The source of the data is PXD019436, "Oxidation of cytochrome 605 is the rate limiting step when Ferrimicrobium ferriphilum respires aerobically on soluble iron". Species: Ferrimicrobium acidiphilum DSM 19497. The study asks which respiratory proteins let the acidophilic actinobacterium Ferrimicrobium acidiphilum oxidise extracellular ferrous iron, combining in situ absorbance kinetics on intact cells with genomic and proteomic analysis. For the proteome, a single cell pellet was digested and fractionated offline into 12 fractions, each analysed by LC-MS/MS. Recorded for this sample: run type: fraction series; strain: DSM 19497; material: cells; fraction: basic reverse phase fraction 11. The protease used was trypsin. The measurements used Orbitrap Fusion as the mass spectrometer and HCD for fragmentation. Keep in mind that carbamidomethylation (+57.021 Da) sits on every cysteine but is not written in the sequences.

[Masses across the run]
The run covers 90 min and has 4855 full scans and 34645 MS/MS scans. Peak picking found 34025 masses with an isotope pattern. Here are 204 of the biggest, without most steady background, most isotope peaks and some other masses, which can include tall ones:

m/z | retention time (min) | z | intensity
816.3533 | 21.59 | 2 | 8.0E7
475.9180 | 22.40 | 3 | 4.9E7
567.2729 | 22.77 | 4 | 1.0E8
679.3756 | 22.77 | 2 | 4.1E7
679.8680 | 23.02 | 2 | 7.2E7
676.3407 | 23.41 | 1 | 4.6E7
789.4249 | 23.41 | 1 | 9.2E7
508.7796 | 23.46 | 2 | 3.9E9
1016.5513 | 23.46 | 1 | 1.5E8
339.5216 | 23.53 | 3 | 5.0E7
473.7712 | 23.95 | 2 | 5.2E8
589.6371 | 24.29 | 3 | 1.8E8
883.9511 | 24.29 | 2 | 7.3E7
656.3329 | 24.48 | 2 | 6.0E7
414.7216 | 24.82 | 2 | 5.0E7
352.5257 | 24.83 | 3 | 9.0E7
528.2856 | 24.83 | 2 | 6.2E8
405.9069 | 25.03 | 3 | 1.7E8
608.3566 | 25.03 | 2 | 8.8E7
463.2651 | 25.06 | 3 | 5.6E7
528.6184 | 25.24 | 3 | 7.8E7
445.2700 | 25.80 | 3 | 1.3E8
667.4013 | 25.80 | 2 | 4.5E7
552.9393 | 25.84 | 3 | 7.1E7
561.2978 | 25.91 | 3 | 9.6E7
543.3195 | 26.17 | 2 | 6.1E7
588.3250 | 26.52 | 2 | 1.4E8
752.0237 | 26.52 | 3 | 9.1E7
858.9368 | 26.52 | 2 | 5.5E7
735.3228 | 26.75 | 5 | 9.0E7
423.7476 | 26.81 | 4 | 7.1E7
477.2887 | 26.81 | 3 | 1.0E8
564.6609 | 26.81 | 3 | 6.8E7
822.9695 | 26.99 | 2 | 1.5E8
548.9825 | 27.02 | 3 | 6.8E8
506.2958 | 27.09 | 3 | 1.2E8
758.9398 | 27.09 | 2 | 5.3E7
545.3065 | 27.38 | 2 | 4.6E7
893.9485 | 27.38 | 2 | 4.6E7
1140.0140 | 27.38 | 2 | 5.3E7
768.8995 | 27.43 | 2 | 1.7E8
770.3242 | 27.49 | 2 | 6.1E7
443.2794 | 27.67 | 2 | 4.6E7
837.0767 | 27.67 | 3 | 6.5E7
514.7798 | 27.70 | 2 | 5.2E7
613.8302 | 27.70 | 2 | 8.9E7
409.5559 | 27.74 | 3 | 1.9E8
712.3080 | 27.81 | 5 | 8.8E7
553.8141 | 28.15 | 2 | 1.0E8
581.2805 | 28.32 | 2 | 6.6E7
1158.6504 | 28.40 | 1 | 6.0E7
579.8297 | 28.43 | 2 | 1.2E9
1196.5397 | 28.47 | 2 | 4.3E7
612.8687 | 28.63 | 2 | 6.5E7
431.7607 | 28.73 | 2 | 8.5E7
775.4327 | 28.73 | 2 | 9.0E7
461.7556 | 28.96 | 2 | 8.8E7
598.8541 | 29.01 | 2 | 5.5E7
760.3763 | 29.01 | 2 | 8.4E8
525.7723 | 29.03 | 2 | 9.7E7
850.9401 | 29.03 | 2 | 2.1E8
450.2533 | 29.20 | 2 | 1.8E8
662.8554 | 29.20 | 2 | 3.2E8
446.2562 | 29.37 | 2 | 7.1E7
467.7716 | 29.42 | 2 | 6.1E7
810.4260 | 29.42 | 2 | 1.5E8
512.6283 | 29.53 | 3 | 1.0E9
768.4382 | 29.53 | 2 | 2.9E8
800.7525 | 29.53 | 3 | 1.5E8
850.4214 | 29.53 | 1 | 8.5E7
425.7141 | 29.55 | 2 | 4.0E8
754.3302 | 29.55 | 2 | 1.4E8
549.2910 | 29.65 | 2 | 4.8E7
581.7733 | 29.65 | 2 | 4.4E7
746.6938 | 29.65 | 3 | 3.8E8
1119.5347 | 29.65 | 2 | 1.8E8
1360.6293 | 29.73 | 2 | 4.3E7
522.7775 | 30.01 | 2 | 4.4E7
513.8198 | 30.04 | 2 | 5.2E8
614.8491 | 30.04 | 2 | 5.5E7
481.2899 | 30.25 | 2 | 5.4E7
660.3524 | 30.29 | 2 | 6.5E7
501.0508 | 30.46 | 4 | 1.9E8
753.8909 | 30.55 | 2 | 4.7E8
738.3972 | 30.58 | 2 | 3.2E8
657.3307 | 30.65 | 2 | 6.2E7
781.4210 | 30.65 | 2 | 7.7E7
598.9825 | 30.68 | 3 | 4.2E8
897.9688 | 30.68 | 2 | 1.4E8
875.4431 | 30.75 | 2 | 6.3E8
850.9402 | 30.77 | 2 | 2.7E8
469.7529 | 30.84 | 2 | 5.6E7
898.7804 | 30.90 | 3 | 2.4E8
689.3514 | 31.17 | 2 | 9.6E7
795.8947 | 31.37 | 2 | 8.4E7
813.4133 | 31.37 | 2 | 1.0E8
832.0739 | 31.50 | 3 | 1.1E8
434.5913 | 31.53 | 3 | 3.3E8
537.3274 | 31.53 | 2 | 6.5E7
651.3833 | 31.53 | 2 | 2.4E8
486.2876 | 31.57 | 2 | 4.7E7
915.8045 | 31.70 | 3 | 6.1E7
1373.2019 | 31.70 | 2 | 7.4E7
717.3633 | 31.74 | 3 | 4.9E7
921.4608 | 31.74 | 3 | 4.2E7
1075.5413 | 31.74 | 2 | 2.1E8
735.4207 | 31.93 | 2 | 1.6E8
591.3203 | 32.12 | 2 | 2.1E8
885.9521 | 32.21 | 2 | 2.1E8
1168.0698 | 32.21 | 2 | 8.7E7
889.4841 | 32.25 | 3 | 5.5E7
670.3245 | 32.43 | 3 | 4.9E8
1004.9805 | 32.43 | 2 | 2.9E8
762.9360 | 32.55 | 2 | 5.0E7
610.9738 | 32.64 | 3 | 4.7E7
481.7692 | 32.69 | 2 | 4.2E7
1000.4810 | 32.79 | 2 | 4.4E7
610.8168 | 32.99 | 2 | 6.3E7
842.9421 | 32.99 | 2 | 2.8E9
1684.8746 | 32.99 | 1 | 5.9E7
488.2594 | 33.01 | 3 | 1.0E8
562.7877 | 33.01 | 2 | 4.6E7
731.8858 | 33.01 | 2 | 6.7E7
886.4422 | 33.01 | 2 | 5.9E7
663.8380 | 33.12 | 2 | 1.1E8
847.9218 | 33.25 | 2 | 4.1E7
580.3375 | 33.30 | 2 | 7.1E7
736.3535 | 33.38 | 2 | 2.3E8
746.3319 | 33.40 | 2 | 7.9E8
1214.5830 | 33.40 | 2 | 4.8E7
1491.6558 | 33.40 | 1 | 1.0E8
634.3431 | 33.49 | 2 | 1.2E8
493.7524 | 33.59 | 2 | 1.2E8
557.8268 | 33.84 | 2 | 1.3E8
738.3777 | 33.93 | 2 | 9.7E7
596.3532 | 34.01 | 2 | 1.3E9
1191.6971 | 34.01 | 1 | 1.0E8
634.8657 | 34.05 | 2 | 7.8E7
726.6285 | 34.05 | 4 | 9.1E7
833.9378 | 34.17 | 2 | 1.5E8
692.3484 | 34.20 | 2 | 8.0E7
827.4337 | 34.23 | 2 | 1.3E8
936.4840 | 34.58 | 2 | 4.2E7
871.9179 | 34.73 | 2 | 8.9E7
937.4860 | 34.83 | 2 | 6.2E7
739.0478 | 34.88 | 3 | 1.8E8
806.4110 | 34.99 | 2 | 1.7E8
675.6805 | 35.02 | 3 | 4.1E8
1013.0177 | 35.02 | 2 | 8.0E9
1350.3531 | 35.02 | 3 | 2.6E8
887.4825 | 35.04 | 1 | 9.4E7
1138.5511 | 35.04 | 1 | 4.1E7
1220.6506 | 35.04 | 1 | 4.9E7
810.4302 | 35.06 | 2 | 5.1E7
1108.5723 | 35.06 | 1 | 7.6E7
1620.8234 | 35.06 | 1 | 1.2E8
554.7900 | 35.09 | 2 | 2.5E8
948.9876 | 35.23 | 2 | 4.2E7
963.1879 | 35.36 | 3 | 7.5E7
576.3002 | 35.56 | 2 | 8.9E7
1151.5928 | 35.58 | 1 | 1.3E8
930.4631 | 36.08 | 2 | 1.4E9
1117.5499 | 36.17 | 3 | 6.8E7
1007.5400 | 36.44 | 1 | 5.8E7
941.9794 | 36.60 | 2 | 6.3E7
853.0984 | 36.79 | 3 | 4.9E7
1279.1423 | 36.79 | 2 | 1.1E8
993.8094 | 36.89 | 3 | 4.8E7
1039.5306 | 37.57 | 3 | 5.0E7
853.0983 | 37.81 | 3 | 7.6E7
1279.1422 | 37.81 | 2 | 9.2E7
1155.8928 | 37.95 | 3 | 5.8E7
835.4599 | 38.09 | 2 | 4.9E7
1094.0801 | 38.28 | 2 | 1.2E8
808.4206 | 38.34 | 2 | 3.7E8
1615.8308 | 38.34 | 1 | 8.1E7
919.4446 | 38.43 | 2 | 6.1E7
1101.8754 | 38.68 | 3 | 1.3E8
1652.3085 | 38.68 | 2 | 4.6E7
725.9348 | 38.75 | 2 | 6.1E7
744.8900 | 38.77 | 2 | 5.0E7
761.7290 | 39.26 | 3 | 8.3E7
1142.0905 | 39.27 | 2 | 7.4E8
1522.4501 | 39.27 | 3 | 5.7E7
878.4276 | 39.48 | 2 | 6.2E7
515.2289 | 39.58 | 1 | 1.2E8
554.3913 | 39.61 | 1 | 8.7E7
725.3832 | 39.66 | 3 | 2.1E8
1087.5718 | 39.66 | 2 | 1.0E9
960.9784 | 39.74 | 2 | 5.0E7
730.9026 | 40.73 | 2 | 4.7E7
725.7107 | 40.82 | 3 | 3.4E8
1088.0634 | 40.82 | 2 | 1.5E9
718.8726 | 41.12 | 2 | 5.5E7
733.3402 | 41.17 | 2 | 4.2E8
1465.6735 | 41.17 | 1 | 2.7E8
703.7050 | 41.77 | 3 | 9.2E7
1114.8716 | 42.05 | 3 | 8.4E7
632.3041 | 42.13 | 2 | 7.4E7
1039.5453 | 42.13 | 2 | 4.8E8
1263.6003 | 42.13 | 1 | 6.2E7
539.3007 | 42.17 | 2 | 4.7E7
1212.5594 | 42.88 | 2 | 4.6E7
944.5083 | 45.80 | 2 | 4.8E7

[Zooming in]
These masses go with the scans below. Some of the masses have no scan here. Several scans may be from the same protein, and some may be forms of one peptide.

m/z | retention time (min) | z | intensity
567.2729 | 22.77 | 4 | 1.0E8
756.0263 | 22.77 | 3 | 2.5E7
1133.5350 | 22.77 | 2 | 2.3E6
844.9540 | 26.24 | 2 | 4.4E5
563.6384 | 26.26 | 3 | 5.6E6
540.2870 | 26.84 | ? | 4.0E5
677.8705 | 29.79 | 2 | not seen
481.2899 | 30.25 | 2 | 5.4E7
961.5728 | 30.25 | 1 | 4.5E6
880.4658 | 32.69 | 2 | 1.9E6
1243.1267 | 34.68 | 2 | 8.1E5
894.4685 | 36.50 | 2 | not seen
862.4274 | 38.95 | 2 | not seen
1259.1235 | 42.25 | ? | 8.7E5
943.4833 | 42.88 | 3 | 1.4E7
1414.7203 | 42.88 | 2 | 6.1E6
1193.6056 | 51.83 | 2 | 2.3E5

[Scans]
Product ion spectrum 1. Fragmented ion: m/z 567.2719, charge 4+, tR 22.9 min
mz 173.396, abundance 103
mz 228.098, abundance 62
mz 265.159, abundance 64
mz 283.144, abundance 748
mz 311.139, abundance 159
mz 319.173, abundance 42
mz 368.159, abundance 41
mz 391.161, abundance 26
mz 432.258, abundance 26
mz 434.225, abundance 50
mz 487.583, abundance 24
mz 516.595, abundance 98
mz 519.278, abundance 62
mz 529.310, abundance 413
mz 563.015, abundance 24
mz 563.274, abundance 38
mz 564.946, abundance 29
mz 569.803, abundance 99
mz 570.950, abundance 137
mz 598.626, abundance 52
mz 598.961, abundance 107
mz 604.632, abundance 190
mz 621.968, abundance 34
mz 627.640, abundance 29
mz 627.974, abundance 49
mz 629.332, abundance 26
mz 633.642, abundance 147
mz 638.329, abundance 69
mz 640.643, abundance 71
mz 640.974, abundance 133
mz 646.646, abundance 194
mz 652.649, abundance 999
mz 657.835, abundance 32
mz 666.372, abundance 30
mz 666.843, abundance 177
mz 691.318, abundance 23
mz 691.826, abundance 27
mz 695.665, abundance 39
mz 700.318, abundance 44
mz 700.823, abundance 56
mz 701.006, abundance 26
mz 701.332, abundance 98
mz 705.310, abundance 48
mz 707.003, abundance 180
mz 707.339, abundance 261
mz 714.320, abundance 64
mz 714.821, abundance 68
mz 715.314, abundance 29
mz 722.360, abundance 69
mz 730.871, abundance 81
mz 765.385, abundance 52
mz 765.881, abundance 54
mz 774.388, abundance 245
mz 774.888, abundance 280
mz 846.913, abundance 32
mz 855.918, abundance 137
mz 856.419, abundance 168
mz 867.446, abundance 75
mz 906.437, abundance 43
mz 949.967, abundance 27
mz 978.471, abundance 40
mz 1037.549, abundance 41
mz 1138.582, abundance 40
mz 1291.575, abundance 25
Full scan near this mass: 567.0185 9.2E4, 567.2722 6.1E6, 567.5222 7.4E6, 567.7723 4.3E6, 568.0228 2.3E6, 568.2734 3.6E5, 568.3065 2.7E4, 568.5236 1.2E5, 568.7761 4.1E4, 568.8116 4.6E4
Potential peptides:
- FYGSTYSQGHTGLGGSHPISGR | almost certain
Annotated peaks: {"265.159": "y5²⁺", "283.144": "a2", "311.139": "b2", "319.173": "y3", "368.159": "b3", "432.258": "y4", "434.225": "y9²⁺", "487.583": "y15³⁺", "516.595": "y16³⁺", "519.278": "y11²⁺", "529.310": "y5", "563.015": "prec-NH3⁴⁺", "569.803": "y12²⁺", "570.950": "y17³⁺", "604.632": "y18³⁺", "629.332": "y13-H2O²⁺", "633.642": "y19³⁺", "638.329": "y13²⁺", "652.649": "y20³⁺", "657.835": "y14-H2O²⁺", "666.372": "y6", "666.843": "y14²⁺", "691.318": "b13-H2O²⁺", "691.826": "b13-H2O²⁺ M+1", "700.318": "b13²⁺", "700.823": "b13²⁺ M+1", "707.003": "y21³⁺", "707.339": "y21³⁺ M+1", "722.360": "y15-NH3²⁺", "730.871": "y15²⁺", "765.385": "y16-H2O²⁺", "765.881": "y16-NH3²⁺", "774.388": "y16²⁺", "774.888": "y16²⁺ M+1", "846.913": "y17-H2O²⁺", "855.918": "y17²⁺", "856.419": "y17²⁺ M+1", "867.446": "y9", "906.437": "y18²⁺", "949.967": "y19²⁺", "978.471": "y20²⁺", "1037.549": "y11"}

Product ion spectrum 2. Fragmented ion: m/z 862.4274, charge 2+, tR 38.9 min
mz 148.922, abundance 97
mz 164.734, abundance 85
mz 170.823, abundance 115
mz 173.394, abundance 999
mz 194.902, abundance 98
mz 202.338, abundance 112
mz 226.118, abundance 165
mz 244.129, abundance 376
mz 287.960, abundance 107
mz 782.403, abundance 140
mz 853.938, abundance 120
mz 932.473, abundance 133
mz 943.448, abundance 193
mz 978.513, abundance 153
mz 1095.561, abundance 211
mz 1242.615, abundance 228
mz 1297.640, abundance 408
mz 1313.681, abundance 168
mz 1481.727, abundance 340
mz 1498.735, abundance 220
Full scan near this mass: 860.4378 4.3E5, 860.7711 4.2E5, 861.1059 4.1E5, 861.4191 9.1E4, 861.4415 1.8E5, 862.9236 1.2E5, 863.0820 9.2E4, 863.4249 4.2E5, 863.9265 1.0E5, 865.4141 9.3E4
Potential peptides:
- PQGQAFYEMVELGVR | highly likely
Annotated peaks: {"226.118": "b2", "932.473": "y8", "1095.561": "y9", "1242.615": "y10", "1313.681": "y11", "1481.727": "y13-NH3", "1498.735": "y13"}

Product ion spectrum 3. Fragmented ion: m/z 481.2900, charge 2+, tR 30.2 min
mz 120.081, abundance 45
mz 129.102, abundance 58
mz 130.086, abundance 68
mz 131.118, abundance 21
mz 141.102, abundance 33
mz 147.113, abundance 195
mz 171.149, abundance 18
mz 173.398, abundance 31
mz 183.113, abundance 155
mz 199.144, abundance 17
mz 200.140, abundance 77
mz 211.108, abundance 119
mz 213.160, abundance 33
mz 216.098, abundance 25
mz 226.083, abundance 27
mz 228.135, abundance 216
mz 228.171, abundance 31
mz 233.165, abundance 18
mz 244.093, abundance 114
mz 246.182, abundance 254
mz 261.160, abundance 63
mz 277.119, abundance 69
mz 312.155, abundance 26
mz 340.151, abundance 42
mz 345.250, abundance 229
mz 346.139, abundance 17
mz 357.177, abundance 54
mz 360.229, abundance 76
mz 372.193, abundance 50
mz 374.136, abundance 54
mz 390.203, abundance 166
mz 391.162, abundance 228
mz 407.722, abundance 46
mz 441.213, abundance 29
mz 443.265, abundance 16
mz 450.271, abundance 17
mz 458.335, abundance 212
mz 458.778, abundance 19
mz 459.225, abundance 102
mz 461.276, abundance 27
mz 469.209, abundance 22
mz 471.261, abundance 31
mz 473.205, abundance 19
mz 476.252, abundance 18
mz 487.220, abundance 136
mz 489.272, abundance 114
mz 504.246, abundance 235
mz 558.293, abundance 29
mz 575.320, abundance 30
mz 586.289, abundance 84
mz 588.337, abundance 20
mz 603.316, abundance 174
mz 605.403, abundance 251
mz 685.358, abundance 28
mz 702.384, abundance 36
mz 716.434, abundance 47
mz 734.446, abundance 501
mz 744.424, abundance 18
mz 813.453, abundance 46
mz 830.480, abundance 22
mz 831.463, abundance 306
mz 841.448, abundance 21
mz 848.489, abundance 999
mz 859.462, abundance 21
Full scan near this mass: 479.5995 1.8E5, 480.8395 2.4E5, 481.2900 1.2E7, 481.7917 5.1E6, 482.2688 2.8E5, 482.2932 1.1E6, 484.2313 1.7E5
Potential peptides:
- INEFLVVK | almost certain
Annotated peaks: {"120.081": "imm(F)", "129.102": "y1-H2O", "130.086": "y1-NH3", "147.113": "y1", "171.149": "VV-CO internal", "199.144": "VV internal", "200.140": "a2", "211.108": "b2-NH3", "213.160": "LV internal", "216.098": "NE-CO internal", "226.083": "NE-H2O internal", "228.135": "b2", "228.171": "y2-H2O", "233.165": "FL-CO internal", "244.093": "NE internal", "246.182": "y2", "261.160": "FL internal", "277.119": "EF internal", "340.151": "b3-NH3", "345.250": "y3", "357.177": "b3", "360.229": "FLV internal", "372.193": "EFL-H2O internal", "390.203": "EFL internal", "391.162": "NEF internal", "458.335": "y4", "476.252": "a4", "487.220": "b4-NH3", "489.272": "EFLV internal", "504.246": "b4", "605.403": "y5", "716.434": "y6-H2O", "734.446": "y6", "830.480": "y7-H2O", "831.463": "y7-NH3", "848.489": "y7"}

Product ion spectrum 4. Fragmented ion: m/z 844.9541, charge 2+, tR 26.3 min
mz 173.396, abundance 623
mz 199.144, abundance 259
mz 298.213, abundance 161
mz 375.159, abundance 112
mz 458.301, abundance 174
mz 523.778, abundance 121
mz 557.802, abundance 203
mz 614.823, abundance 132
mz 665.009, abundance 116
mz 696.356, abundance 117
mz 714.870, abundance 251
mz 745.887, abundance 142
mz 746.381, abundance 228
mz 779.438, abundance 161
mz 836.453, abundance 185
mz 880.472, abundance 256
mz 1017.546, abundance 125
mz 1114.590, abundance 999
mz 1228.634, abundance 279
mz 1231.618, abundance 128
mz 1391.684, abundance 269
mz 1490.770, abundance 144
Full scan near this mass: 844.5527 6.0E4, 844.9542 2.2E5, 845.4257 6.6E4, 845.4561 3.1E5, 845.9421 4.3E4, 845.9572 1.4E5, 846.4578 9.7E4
Potential peptides:
- VVVYNPHTSYAPTLK | almost certain
Annotated peaks: {"199.144": "b2", "298.213": "b3", "458.301": "y4", "557.802": "y10²⁺", "614.823": "y11²⁺", "696.356": "y12²⁺", "745.887": "y13²⁺", "779.438": "y7", "836.453": "prec-NH3²⁺", "880.472": "y8", "1017.546": "y9", "1114.590": "y10", "1228.634": "y11", "1231.618": "b11", "1391.684": "y12", "1490.770": "y13"}

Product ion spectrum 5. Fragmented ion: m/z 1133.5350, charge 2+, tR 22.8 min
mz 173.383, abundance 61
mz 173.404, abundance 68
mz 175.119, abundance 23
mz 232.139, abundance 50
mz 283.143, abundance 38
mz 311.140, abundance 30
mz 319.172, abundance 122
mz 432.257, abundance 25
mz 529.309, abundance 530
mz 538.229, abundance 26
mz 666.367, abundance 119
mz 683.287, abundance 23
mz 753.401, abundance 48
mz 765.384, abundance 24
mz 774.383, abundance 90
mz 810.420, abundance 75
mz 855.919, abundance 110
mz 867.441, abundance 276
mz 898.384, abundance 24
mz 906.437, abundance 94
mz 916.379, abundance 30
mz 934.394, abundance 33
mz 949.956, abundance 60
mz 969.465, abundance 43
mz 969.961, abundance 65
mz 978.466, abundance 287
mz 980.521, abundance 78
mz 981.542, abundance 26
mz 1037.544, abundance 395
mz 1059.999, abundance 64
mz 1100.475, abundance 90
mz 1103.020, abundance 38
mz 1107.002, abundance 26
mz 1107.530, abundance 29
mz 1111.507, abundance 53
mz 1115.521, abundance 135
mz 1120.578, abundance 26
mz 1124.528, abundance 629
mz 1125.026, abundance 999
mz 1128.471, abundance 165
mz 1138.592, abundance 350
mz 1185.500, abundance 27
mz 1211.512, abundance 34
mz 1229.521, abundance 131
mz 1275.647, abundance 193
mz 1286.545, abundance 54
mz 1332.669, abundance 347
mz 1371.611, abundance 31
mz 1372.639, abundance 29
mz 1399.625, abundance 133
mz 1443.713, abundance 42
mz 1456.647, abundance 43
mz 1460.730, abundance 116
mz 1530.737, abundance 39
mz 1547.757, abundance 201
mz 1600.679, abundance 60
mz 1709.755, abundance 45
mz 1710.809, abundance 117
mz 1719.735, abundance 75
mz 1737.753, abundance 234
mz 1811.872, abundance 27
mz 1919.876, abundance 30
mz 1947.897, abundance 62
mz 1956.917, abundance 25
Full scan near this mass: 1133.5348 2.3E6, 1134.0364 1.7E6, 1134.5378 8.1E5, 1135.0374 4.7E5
The same neutral mass as scan 1, in a different charge state and at about the same time. Recurring here: scan 1's y6, y9, y11, y16²⁺, y17²⁺, y18²⁺, y19²⁺ and y20²⁺.
Potential peptides:
- FYGSTYSQGHTGLGGSHPISGR | almost certain
Annotated peaks: {"175.119": "y1", "232.139": "y2", "283.143": "a2", "311.140": "b2", "319.172": "y3", "432.257": "y4", "529.309": "y5", "538.229": "b5-H2O", "666.367": "y6", "753.401": "y7", "765.384": "y16-H2O²⁺", "774.383": "y16²⁺", "810.420": "y8", "855.919": "y17²⁺", "867.441": "y9", "906.437": "y18²⁺", "916.379": "b8-H2O", "934.394": "b8", "949.956": "y19²⁺", "969.465": "y20-H2O²⁺", "969.961": "y20-NH3²⁺", "978.466": "y20²⁺", "980.521": "y10", "1037.544": "y11", "1059.999": "y21²⁺", "1100.475": "a10", "1120.578": "y12-H2O", "1124.528": "prec-H2O²⁺", "1125.026": "prec-NH3²⁺", "1128.471": "b10", "1138.592": "y12", "1211.512": "b11-H2O", "1229.521": "b11", "1275.647": "y13", "1286.545": "b12", "1332.669": "y14", "1399.625": "b13", "1443.713": "y15-NH3", "1456.647": "b14", "1460.730": "y15", "1530.737": "y16-NH3", "1547.757": "y16", "1600.679": "b16", "1709.755": "a17", "1710.809": "y17", "1719.735": "b17-H2O", "1737.753": "b17", "1811.872": "y18", "1947.897": "b19"}

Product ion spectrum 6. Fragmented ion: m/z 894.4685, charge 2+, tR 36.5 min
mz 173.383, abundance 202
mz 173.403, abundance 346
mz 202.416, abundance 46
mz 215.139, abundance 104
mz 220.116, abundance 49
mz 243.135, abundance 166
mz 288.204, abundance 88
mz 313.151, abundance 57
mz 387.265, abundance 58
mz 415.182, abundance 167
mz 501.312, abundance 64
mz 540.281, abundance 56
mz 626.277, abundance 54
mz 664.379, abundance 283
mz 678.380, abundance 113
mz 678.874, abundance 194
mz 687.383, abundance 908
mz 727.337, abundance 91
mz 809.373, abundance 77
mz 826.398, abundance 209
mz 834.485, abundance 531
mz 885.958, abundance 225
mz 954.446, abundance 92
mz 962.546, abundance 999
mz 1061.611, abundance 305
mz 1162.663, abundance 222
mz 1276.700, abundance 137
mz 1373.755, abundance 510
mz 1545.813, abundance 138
Potential peptides:
- LEGDPNTVQGIYNVLR | almost certain
Annotated peaks: {"215.139": "a2", "243.135": "b2", "288.204": "y2", "313.151": "PNT internal", "415.182": "b4", "501.312": "y4", "540.281": "PNTVQ internal", "626.277": "b6", "664.379": "y5", "678.380": "y12-H2O²⁺", "678.874": "y12-NH3²⁺", "687.383": "y12²⁺", "727.337": "b7", "809.373": "b8-NH3", "826.398": "b8", "834.485": "y7", "885.958": "prec-NH3²⁺", "954.446": "b9", "962.546": "y8", "1061.611": "y9", "1162.663": "y10", "1276.700": "y11", "1373.755": "y12", "1545.813": "y14"}

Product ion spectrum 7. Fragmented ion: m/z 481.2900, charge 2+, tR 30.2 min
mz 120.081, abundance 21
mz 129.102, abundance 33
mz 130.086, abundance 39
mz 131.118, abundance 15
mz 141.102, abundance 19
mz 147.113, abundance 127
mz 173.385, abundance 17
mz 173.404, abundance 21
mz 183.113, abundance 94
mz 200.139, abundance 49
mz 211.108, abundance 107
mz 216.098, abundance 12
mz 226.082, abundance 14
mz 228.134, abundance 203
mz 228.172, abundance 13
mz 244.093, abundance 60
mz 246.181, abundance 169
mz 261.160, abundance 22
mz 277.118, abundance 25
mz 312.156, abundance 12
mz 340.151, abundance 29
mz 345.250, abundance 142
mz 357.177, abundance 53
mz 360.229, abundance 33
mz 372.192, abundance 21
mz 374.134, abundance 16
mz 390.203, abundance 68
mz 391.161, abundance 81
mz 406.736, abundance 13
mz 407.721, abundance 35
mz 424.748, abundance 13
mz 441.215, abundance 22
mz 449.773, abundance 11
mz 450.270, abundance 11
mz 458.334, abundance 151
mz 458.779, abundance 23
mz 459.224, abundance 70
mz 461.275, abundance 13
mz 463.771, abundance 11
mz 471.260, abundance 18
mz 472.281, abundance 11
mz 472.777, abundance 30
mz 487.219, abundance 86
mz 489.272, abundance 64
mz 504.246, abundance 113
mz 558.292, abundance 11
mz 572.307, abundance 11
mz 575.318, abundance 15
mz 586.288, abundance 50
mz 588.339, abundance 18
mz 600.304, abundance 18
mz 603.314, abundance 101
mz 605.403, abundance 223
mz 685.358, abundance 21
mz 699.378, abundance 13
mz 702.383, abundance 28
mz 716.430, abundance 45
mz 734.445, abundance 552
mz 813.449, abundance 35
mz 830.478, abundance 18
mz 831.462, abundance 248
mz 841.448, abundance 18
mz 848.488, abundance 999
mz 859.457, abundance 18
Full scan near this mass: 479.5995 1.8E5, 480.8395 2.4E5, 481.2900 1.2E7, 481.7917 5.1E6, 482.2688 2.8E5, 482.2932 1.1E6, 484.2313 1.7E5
Same precursor as scan 3 and at about the same time. The peaks in common include scan 3's b4, y1, y2, y3, y4, y5, y6 and y7.
Potential peptides:
- INEFLVVK | almost certain
Annotated peaks: {"120.081": "imm(F)", "129.102": "y1-H2O", "130.086": "y1-NH3", "147.113": "y1", "200.139": "a2", "211.108": "b2-NH3", "216.098": "NE-CO internal", "226.082": "NE-H2O internal", "228.134": "b2", "228.172": "y2-H2O", "244.093": "NE internal", "246.181": "y2", "261.160": "FL internal", "277.118": "EF internal", "340.151": "b3-NH3", "345.250": "y3", "357.177": "b3", "360.229": "FLV internal", "372.192": "EFL-H2O internal", "390.203": "EFL internal", "391.161": "NEF internal", "424.748": "y7²⁺", "458.334": "y4", "472.281": "prec-H2O²⁺", "472.777": "prec-NH3²⁺", "487.219": "b4-NH3", "489.272": "EFLV internal", "504.246": "b4", "600.304": "b5-NH3", "605.403": "y5", "699.378": "b6-NH3", "716.430": "y6-H2O", "734.445": "y6", "830.478": "y7-H2O", "831.462": "y7-NH3", "848.488": "y7"}

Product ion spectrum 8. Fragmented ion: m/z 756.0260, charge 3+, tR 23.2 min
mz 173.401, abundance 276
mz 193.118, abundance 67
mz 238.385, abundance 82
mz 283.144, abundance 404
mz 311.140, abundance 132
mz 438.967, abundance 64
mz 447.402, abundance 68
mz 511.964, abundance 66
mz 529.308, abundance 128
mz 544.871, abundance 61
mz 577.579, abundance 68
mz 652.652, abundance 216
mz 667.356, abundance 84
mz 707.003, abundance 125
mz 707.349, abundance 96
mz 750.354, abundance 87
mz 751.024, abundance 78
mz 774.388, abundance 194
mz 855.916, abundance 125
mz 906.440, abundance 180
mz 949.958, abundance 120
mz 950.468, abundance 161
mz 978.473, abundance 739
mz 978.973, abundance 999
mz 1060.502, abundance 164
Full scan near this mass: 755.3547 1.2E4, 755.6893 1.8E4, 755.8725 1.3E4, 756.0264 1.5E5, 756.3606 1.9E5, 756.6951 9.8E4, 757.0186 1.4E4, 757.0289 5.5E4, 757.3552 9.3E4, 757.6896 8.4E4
Same neutral mass as scan 5, in a different charge state and at about the same time. Shared peaks include scan 5's b2, y5, y16²⁺, y17²⁺, y18²⁺, y19²⁺ and y20²⁺.
Potential peptides:
- FYGSTYSQGHTGLGGSHPISGR | highly likely
Annotated peaks: {"283.144": "a2", "311.140": "b2", "529.308": "y5", "652.652": "y20³⁺", "707.003": "y21³⁺", "750.354": "prec-NH3³⁺", "774.388": "y16²⁺", "855.916": "y17²⁺", "906.440": "y18²⁺", "949.958": "y19²⁺", "950.468": "y19²⁺ M+1", "978.473": "y20²⁺", "978.973": "y20²⁺ M+1"}

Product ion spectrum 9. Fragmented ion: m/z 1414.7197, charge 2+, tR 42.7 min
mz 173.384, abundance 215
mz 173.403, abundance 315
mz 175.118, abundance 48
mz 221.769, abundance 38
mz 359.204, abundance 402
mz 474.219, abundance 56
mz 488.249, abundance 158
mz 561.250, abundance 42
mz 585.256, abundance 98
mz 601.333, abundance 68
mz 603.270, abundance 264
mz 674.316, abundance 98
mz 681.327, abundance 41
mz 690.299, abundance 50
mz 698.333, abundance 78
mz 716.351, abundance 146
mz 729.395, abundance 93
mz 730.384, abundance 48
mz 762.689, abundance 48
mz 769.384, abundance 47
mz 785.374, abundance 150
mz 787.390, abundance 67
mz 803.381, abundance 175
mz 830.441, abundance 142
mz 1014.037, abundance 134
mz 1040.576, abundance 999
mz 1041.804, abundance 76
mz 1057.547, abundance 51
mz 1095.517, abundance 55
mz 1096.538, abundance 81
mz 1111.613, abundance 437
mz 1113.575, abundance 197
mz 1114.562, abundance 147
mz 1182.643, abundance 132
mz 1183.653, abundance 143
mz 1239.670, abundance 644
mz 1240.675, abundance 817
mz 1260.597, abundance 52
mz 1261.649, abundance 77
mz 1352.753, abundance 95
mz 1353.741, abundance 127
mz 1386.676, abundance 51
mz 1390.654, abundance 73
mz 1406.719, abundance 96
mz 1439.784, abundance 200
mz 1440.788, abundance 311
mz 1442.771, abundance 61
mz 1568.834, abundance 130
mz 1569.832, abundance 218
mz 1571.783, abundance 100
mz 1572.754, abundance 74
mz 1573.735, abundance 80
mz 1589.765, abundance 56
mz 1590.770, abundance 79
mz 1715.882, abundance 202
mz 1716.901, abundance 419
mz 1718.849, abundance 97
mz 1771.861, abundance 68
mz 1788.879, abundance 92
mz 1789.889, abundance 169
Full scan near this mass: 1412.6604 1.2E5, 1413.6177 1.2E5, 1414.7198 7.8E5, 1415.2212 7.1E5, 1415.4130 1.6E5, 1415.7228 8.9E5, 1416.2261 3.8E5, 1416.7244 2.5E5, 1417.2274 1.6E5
Potential peptides:
- EISSGEISPNVFESIGAAPITQLEPSR | almost certain
Annotated peaks: {"175.118": "y1", "359.204": "y3", "474.219": "b5", "488.249": "y4", "585.256": "b6-H2O", "601.333": "y5", "603.270": "b6", "674.316": "PNVFES internal", "698.333": "b7-H2O", "716.351": "b7", "729.395": "y6", "785.374": "b8-H2O", "803.381": "b8", "830.441": "y7", "1040.576": "y9", "1095.517": "b11-H2O", "1096.538": "b11-NH3", "1111.613": "y10", "1113.575": "y21²⁺", "1182.643": "y11", "1183.653": "y11 M+1", "1239.670": "y12", "1240.675": "y12 M+1", "1260.597": "b12", "1352.753": "y13", "1439.784": "y14", "1440.788": "y14 M+1", "1568.834": "y15", "1569.832": "y15 M+1", "1571.783": "b15-H2O", "1572.754": "b15-NH3", "1589.765": "b15", "1590.770": "b15 M+1", "1715.882": "y16", "1771.861": "b18-NH3", "1788.879": "b18", "1789.889": "b18 M+1"}

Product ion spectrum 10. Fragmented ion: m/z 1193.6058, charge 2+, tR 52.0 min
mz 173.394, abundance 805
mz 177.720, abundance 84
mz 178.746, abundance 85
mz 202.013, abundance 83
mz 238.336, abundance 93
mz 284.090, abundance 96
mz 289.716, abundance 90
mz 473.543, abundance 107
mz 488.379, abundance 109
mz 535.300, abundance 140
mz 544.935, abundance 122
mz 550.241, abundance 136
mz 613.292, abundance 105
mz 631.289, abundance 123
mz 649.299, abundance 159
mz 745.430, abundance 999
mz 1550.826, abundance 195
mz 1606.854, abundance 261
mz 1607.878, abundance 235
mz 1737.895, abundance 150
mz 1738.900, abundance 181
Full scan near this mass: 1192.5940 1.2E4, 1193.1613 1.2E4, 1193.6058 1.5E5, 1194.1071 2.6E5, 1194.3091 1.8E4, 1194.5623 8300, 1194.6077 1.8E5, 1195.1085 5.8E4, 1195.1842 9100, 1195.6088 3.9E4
Potential peptides: no peptide assigned

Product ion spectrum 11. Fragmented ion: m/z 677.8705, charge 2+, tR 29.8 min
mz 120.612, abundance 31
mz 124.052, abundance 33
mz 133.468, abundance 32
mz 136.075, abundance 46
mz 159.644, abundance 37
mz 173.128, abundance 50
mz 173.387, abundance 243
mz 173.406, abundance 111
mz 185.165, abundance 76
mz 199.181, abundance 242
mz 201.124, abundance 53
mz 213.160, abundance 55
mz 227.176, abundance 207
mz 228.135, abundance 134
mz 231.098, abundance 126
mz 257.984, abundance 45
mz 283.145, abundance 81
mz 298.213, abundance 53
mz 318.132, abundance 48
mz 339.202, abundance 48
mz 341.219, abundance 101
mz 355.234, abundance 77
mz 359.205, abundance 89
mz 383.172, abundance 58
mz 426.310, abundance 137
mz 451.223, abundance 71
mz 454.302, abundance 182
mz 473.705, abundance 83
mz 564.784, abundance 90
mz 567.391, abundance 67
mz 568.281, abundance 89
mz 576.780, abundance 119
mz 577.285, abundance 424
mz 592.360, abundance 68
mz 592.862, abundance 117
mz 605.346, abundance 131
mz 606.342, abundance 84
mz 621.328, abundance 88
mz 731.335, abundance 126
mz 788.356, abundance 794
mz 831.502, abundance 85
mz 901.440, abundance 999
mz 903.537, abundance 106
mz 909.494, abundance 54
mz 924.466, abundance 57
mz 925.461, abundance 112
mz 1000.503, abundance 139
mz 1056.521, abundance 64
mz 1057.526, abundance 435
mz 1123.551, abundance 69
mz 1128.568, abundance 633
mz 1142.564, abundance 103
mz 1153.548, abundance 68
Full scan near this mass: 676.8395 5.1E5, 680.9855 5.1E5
Potential peptides:
- LLAGVLGNEESPR | almost certain
Annotated peaks: {"185.165": "VL-CO internal", "199.181": "a2", "213.160": "VL internal", "227.176": "b2", "228.135": "AGV internal", "298.213": "b3", "341.219": "LAGV internal", "355.234": "b4", "359.205": "y3", "426.310": "a5", "451.223": "y8²⁺", "454.302": "b5", "564.784": "y11²⁺", "567.391": "b6", "621.328": "y12²⁺", "731.335": "y6", "788.356": "y7", "901.440": "y8", "1000.503": "y9", "1057.526": "y10", "1128.568": "y11"}

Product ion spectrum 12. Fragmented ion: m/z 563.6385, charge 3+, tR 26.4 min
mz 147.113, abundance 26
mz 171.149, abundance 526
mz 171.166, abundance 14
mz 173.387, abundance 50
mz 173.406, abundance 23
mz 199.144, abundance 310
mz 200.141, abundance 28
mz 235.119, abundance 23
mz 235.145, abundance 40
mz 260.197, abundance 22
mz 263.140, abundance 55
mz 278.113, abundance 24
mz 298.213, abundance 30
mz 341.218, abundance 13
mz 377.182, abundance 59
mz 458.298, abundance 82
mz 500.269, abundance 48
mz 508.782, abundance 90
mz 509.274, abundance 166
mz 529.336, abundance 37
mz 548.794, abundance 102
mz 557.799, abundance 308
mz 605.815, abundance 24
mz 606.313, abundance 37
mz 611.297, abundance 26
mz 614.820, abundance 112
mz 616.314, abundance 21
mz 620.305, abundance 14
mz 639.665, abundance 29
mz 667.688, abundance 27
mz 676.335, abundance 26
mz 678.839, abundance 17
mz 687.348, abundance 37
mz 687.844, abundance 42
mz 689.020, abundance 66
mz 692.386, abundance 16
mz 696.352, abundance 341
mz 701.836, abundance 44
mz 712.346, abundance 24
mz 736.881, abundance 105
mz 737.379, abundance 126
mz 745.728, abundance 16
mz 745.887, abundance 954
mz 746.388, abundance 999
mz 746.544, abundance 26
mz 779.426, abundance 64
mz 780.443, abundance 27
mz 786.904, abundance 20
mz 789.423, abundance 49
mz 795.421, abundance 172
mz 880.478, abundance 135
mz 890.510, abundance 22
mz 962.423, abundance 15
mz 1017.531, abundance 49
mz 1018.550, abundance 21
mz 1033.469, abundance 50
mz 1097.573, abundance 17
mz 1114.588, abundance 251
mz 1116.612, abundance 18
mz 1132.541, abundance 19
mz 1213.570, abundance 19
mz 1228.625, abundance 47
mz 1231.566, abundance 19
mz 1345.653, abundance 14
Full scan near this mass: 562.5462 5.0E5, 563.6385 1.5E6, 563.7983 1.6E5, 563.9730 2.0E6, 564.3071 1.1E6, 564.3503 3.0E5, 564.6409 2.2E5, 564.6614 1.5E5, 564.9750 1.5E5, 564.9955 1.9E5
The same neutral mass as scan 4, at another charge and at about the same time. Shared peaks include scan 4's y8, y9, y10, y10²⁺, y11, y11²⁺, y12²⁺ and y13²⁺.
Potential peptides:
- VVVYNPHTSYAPTLK | almost certain
Annotated peaks: {"147.113": "y1", "171.149": "a2", "199.144": "b2", "235.119": "PH internal", "235.145": "VY-CO internal", "260.197": "y2", "263.140": "VY internal", "278.113": "YN internal", "298.213": "b3", "377.182": "VYN internal", "458.298": "y4", "500.269": "y9-H2O²⁺", "509.274": "y9²⁺", "529.336": "y5", "548.794": "y10-H2O²⁺", "557.799": "y10²⁺", "605.815": "y11-H2O²⁺", "606.313": "y11-NH3²⁺", "614.820": "y11²⁺", "616.314": "b11²⁺", "687.348": "y12-H2O²⁺", "687.844": "y12-NH3²⁺", "696.352": "y12²⁺", "736.881": "y13-H2O²⁺", "737.379": "y13-NH3²⁺", "745.887": "y13²⁺", "746.388": "y13²⁺ M+1", "779.426": "y7", "786.904": "y14-NH3²⁺", "795.421": "y14²⁺", "880.478": "y8", "1017.531": "y9", "1097.573": "y10-NH3", "1114.588": "y10", "1228.625": "y11"}

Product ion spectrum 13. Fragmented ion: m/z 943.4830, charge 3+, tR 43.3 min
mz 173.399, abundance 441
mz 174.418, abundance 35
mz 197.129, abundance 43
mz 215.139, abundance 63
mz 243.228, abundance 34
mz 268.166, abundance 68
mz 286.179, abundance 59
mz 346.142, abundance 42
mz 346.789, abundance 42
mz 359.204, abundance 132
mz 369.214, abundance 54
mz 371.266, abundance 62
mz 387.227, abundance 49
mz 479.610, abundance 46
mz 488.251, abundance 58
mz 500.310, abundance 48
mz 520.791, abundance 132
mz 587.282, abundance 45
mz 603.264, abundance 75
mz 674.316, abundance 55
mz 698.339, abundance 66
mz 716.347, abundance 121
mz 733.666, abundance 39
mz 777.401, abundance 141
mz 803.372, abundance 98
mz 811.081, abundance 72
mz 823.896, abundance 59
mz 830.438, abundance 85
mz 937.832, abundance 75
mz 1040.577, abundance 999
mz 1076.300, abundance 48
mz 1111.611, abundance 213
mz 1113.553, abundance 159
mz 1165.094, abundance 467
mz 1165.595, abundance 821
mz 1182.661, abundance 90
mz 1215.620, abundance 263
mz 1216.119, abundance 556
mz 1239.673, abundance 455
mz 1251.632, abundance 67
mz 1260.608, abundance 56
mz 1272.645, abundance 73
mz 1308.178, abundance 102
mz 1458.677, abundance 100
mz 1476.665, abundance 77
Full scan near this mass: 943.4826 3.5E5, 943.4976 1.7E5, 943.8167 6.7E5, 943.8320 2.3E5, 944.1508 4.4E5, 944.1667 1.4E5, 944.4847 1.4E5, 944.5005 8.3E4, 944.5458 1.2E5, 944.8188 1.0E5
Same neutral mass as scan 9, at another charge. Recurring here: scan 9's b12, y3, y4, y7, y9, y10, y11 and y12.
Potential peptides:
- EISSGEISPNVFESIGAAPITQLEPSR | almost certain
Annotated peaks: {"215.139": "a2", "359.204": "y3", "488.251": "y4", "520.791": "y9²⁺", "587.282": "PNVFE internal", "603.264": "b6", "674.316": "PNVFES internal", "698.339": "b7-H2O", "716.347": "b7", "803.372": "b8", "830.438": "y7", "1040.577": "y9", "1111.611": "y10", "1113.553": "b11", "1182.661": "y11", "1239.673": "y12", "1260.608": "b12", "1458.677": "b14-H2O"}

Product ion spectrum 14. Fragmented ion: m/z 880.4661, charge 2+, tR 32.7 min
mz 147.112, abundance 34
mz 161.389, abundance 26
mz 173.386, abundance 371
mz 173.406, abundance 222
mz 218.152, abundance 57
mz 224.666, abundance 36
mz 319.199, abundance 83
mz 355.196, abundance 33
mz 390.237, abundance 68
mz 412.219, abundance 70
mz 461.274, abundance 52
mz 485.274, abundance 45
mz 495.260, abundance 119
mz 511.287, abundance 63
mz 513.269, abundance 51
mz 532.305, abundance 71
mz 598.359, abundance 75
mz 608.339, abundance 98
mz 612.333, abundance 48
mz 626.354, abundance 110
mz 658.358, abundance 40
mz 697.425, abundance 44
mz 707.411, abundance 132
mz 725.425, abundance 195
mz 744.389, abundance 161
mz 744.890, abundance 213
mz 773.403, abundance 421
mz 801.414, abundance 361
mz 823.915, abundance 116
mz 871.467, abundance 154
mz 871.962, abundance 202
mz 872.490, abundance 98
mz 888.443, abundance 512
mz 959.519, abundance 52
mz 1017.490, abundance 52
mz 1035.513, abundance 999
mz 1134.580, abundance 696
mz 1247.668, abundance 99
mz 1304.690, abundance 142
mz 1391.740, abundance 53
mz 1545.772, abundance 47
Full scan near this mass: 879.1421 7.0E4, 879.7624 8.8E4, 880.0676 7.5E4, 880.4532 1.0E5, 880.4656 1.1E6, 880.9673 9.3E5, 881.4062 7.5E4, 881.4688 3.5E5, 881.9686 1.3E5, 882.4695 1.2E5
Potential peptides:
- LTGPSGLVFSGPDAAATAK | almost certain
Annotated peaks: {"147.112": "y1", "218.152": "y2", "319.199": "y3", "355.196": "PSGL internal", "390.237": "y4", "461.274": "y5", "485.274": "a6", "495.260": "b6-H2O", "513.269": "b6", "532.305": "y6", "598.359": "a7", "608.339": "b7-H2O", "626.354": "b7", "697.425": "a8", "707.411": "b8-H2O", "725.425": "b8", "744.389": "y8", "744.890": "y16²⁺", "773.403": "y17²⁺", "801.414": "y9", "823.915": "y18²⁺", "871.467": "prec-H2O²⁺", "871.962": "prec-NH3²⁺", "872.490": "b9", "888.443": "y10", "959.519": "b10", "1017.490": "y11-H2O", "1035.513": "y11", "1134.580": "y12", "1247.668": "y13", "1304.690": "y14", "1391.740": "y15"}

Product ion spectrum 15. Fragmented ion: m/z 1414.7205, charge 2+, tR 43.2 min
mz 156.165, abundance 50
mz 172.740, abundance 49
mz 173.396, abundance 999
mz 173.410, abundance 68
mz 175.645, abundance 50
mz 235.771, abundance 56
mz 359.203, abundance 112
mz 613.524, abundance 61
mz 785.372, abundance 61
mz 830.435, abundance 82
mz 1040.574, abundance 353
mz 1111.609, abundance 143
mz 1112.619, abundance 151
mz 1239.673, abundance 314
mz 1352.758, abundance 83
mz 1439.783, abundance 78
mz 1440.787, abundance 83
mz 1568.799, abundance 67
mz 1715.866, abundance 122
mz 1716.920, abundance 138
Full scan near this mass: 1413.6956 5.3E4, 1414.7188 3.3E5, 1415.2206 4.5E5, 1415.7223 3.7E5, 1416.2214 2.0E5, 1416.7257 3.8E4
The same neutral mass as scan 13, at another charge and at about the same time. Shared peaks include scan 13's y3, y7, y9, y10 and y12.
Potential peptides:
- EISSGEISPNVFESIGAAPITQLEPSR | highly likely
Annotated peaks: {"359.203": "y3", "785.372": "b8-H2O", "830.435": "y7", "1040.574": "y9", "1111.609": "y10", "1112.619": "y10 M+1", "1239.673": "y12", "1352.758": "y13", "1439.783": "y14", "1440.787": "y14 M+1"}

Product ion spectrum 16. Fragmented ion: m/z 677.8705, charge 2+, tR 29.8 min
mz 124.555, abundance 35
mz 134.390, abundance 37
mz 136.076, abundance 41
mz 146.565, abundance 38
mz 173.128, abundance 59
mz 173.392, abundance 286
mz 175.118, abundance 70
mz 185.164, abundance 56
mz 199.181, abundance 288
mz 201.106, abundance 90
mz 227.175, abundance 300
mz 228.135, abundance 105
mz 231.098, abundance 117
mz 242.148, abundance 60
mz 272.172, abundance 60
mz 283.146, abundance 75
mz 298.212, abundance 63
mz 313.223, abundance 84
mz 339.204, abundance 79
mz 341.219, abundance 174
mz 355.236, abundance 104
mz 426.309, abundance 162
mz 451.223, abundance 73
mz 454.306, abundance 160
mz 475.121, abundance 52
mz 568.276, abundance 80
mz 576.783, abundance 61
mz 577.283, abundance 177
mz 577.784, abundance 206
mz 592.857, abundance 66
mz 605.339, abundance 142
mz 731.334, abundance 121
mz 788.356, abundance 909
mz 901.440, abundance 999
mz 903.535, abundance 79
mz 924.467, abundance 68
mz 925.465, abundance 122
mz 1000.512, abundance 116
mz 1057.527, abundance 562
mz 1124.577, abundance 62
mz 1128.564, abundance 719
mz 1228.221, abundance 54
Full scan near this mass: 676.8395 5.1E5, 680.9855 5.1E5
Same precursor as scan 11 and at about the same time. The peaks in common include scan 11's b5, y6, y7, y8, y8²⁺, y9, y10 and y11.
Potential peptides:
- LLAGVLGNEESPR | almost certain
Annotated peaks: {"175.118": "y1", "199.181": "a2", "227.175": "b2", "228.135": "AGV internal", "242.148": "LAG internal", "272.172": "y2", "298.212": "b3", "341.219": "LAGV internal", "355.236": "b4", "426.309": "a5", "451.223": "y8²⁺", "454.306": "b5", "731.334": "y6", "788.356": "y7", "901.440": "y8", "1000.512": "y9", "1057.527": "y10", "1128.564": "y11"}

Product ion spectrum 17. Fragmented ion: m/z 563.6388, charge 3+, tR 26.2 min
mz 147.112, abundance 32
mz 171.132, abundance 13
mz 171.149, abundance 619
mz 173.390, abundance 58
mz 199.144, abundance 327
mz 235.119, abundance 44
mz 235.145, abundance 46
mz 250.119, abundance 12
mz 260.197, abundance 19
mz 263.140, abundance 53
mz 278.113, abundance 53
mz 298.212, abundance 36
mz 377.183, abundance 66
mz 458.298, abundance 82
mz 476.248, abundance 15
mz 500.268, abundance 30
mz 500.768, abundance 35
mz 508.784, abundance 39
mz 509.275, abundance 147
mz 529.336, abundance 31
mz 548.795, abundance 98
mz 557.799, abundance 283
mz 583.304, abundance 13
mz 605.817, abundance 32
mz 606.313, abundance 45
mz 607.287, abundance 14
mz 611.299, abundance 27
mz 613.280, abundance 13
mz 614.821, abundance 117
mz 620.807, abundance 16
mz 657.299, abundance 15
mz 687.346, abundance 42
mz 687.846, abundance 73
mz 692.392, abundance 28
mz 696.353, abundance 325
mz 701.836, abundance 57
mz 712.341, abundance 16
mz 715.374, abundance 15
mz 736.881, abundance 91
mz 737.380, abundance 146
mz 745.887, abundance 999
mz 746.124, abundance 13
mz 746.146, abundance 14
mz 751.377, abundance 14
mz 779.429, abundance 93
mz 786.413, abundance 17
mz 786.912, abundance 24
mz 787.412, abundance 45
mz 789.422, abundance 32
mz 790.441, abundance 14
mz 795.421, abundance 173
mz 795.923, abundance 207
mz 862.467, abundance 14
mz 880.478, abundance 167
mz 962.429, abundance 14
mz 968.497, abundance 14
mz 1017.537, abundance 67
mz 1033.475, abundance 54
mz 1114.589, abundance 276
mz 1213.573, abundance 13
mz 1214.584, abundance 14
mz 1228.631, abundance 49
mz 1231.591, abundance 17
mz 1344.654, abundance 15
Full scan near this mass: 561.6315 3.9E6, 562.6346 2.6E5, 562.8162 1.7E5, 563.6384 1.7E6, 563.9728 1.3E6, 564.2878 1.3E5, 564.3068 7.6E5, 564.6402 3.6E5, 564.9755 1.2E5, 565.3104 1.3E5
The same precursor as scan 12 and at about the same time. Shared peaks include scan 12's y9²⁺, y10, y10²⁺, y11, y11²⁺, y12²⁺, y13²⁺ and y14²⁺.
Potential peptides:
- VVVYNPHTSYAPTLK | almost certain
Annotated peaks: {"147.112": "y1", "171.149": "a2", "199.144": "b2", "235.119": "PH internal", "235.145": "VY-CO internal", "250.119": "YN-CO internal", "260.197": "y2", "263.140": "VY internal", "278.113": "YN internal", "298.212": "b3", "377.183": "VYN internal", "458.298": "y4", "476.248": "VVYN internal", "500.268": "y9-H2O²⁺", "500.768": "y9-H2O²⁺ M+1", "509.275": "y9²⁺", "529.336": "y5", "548.795": "y10-H2O²⁺", "557.799": "y10²⁺", "605.817": "y11-H2O²⁺", "606.313": "y11-H2O²⁺ M+1", "614.821": "y11²⁺", "657.299": "PHTSYA internal", "687.346": "y12-H2O²⁺", "692.392": "y6", "696.353": "y12²⁺", "736.881": "y13-H2O²⁺", "737.380": "y13-NH3²⁺", "745.887": "y13²⁺", "779.429": "y7", "786.413": "y14-H2O²⁺", "786.912": "y14-NH3²⁺", "787.412": "y14-NH3²⁺ M+1", "795.421": "y14²⁺", "795.923": "y14²⁺ M+1", "862.467": "y8-H2O", "880.478": "y8", "1017.537": "y9", "1114.589": "y10", "1214.584": "b11-NH3", "1228.631": "y11"}

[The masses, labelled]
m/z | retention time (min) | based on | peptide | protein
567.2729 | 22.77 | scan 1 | FYGSTYSQGHTGLGGSHPISGR | SCP domain-containing protein (A0A0D8FR53)
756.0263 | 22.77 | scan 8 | FYGSTYSQGHTGLGGSHPISGR | SCP domain-containing protein (A0A0D8FR53)
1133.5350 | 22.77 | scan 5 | FYGSTYSQGHTGLGGSHPISGR | SCP domain-containing protein (A0A0D8FR53)
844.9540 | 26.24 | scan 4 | VVVYNPHTSYAPTLK | Molybdate ABC transporter periplasmic substrate-binding protein (A0A0D8FQA8)
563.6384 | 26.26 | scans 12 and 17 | VVVYNPHTSYAPTLK | Molybdate ABC transporter periplasmic substrate-binding protein (A0A0D8FQA8)
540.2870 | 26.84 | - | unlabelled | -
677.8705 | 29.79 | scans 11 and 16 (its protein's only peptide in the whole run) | LLAGVLGNEESPR | trmD (rests on one peptide)
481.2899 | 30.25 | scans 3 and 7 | INEFLVVK | rplJ
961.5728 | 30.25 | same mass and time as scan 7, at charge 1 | INEFLVVK | rplJ
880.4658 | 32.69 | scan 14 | LTGPSGLVFSGPDAAATAK | rplJ
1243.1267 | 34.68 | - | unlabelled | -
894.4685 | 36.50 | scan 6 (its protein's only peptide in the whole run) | LEGDPNTVQGIYNVLR | cbbL (rests on one peptide)
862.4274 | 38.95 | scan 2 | PQGQAFYEMVELGVR | Molybdate ABC transporter periplasmic substrate-binding protein (A0A0D8FQA8)
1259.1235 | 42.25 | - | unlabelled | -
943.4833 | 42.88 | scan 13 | EISSGEISPNVFESIGAAPITQLEPSR | Molybdate ABC transporter periplasmic substrate-binding protein (A0A0D8FQA8)
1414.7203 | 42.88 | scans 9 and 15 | EISSGEISPNVFESIGAAPITQLEPSR | Molybdate ABC transporter periplasmic substrate-binding protein (A0A0D8FQA8)
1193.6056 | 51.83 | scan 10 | unlabelled | -

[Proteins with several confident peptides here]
- Scans 2, 4, 9, 12, 13, 15 and 17: 3 peptides of Molybdate ABC transporter periplasmic substrate-binding protein (FEAC_29540, A0A0D8FQA8). These scans cover residues 64-90, 103-117 and 149-163 of its 309 residues.
- Scans 3, 7 and 14: 2 peptides of Large ribosomal subunit protein uL10 (rplJ, A0A0D8FWM3). These scans cover residues 77-95 and 103-110 of its 176 residues.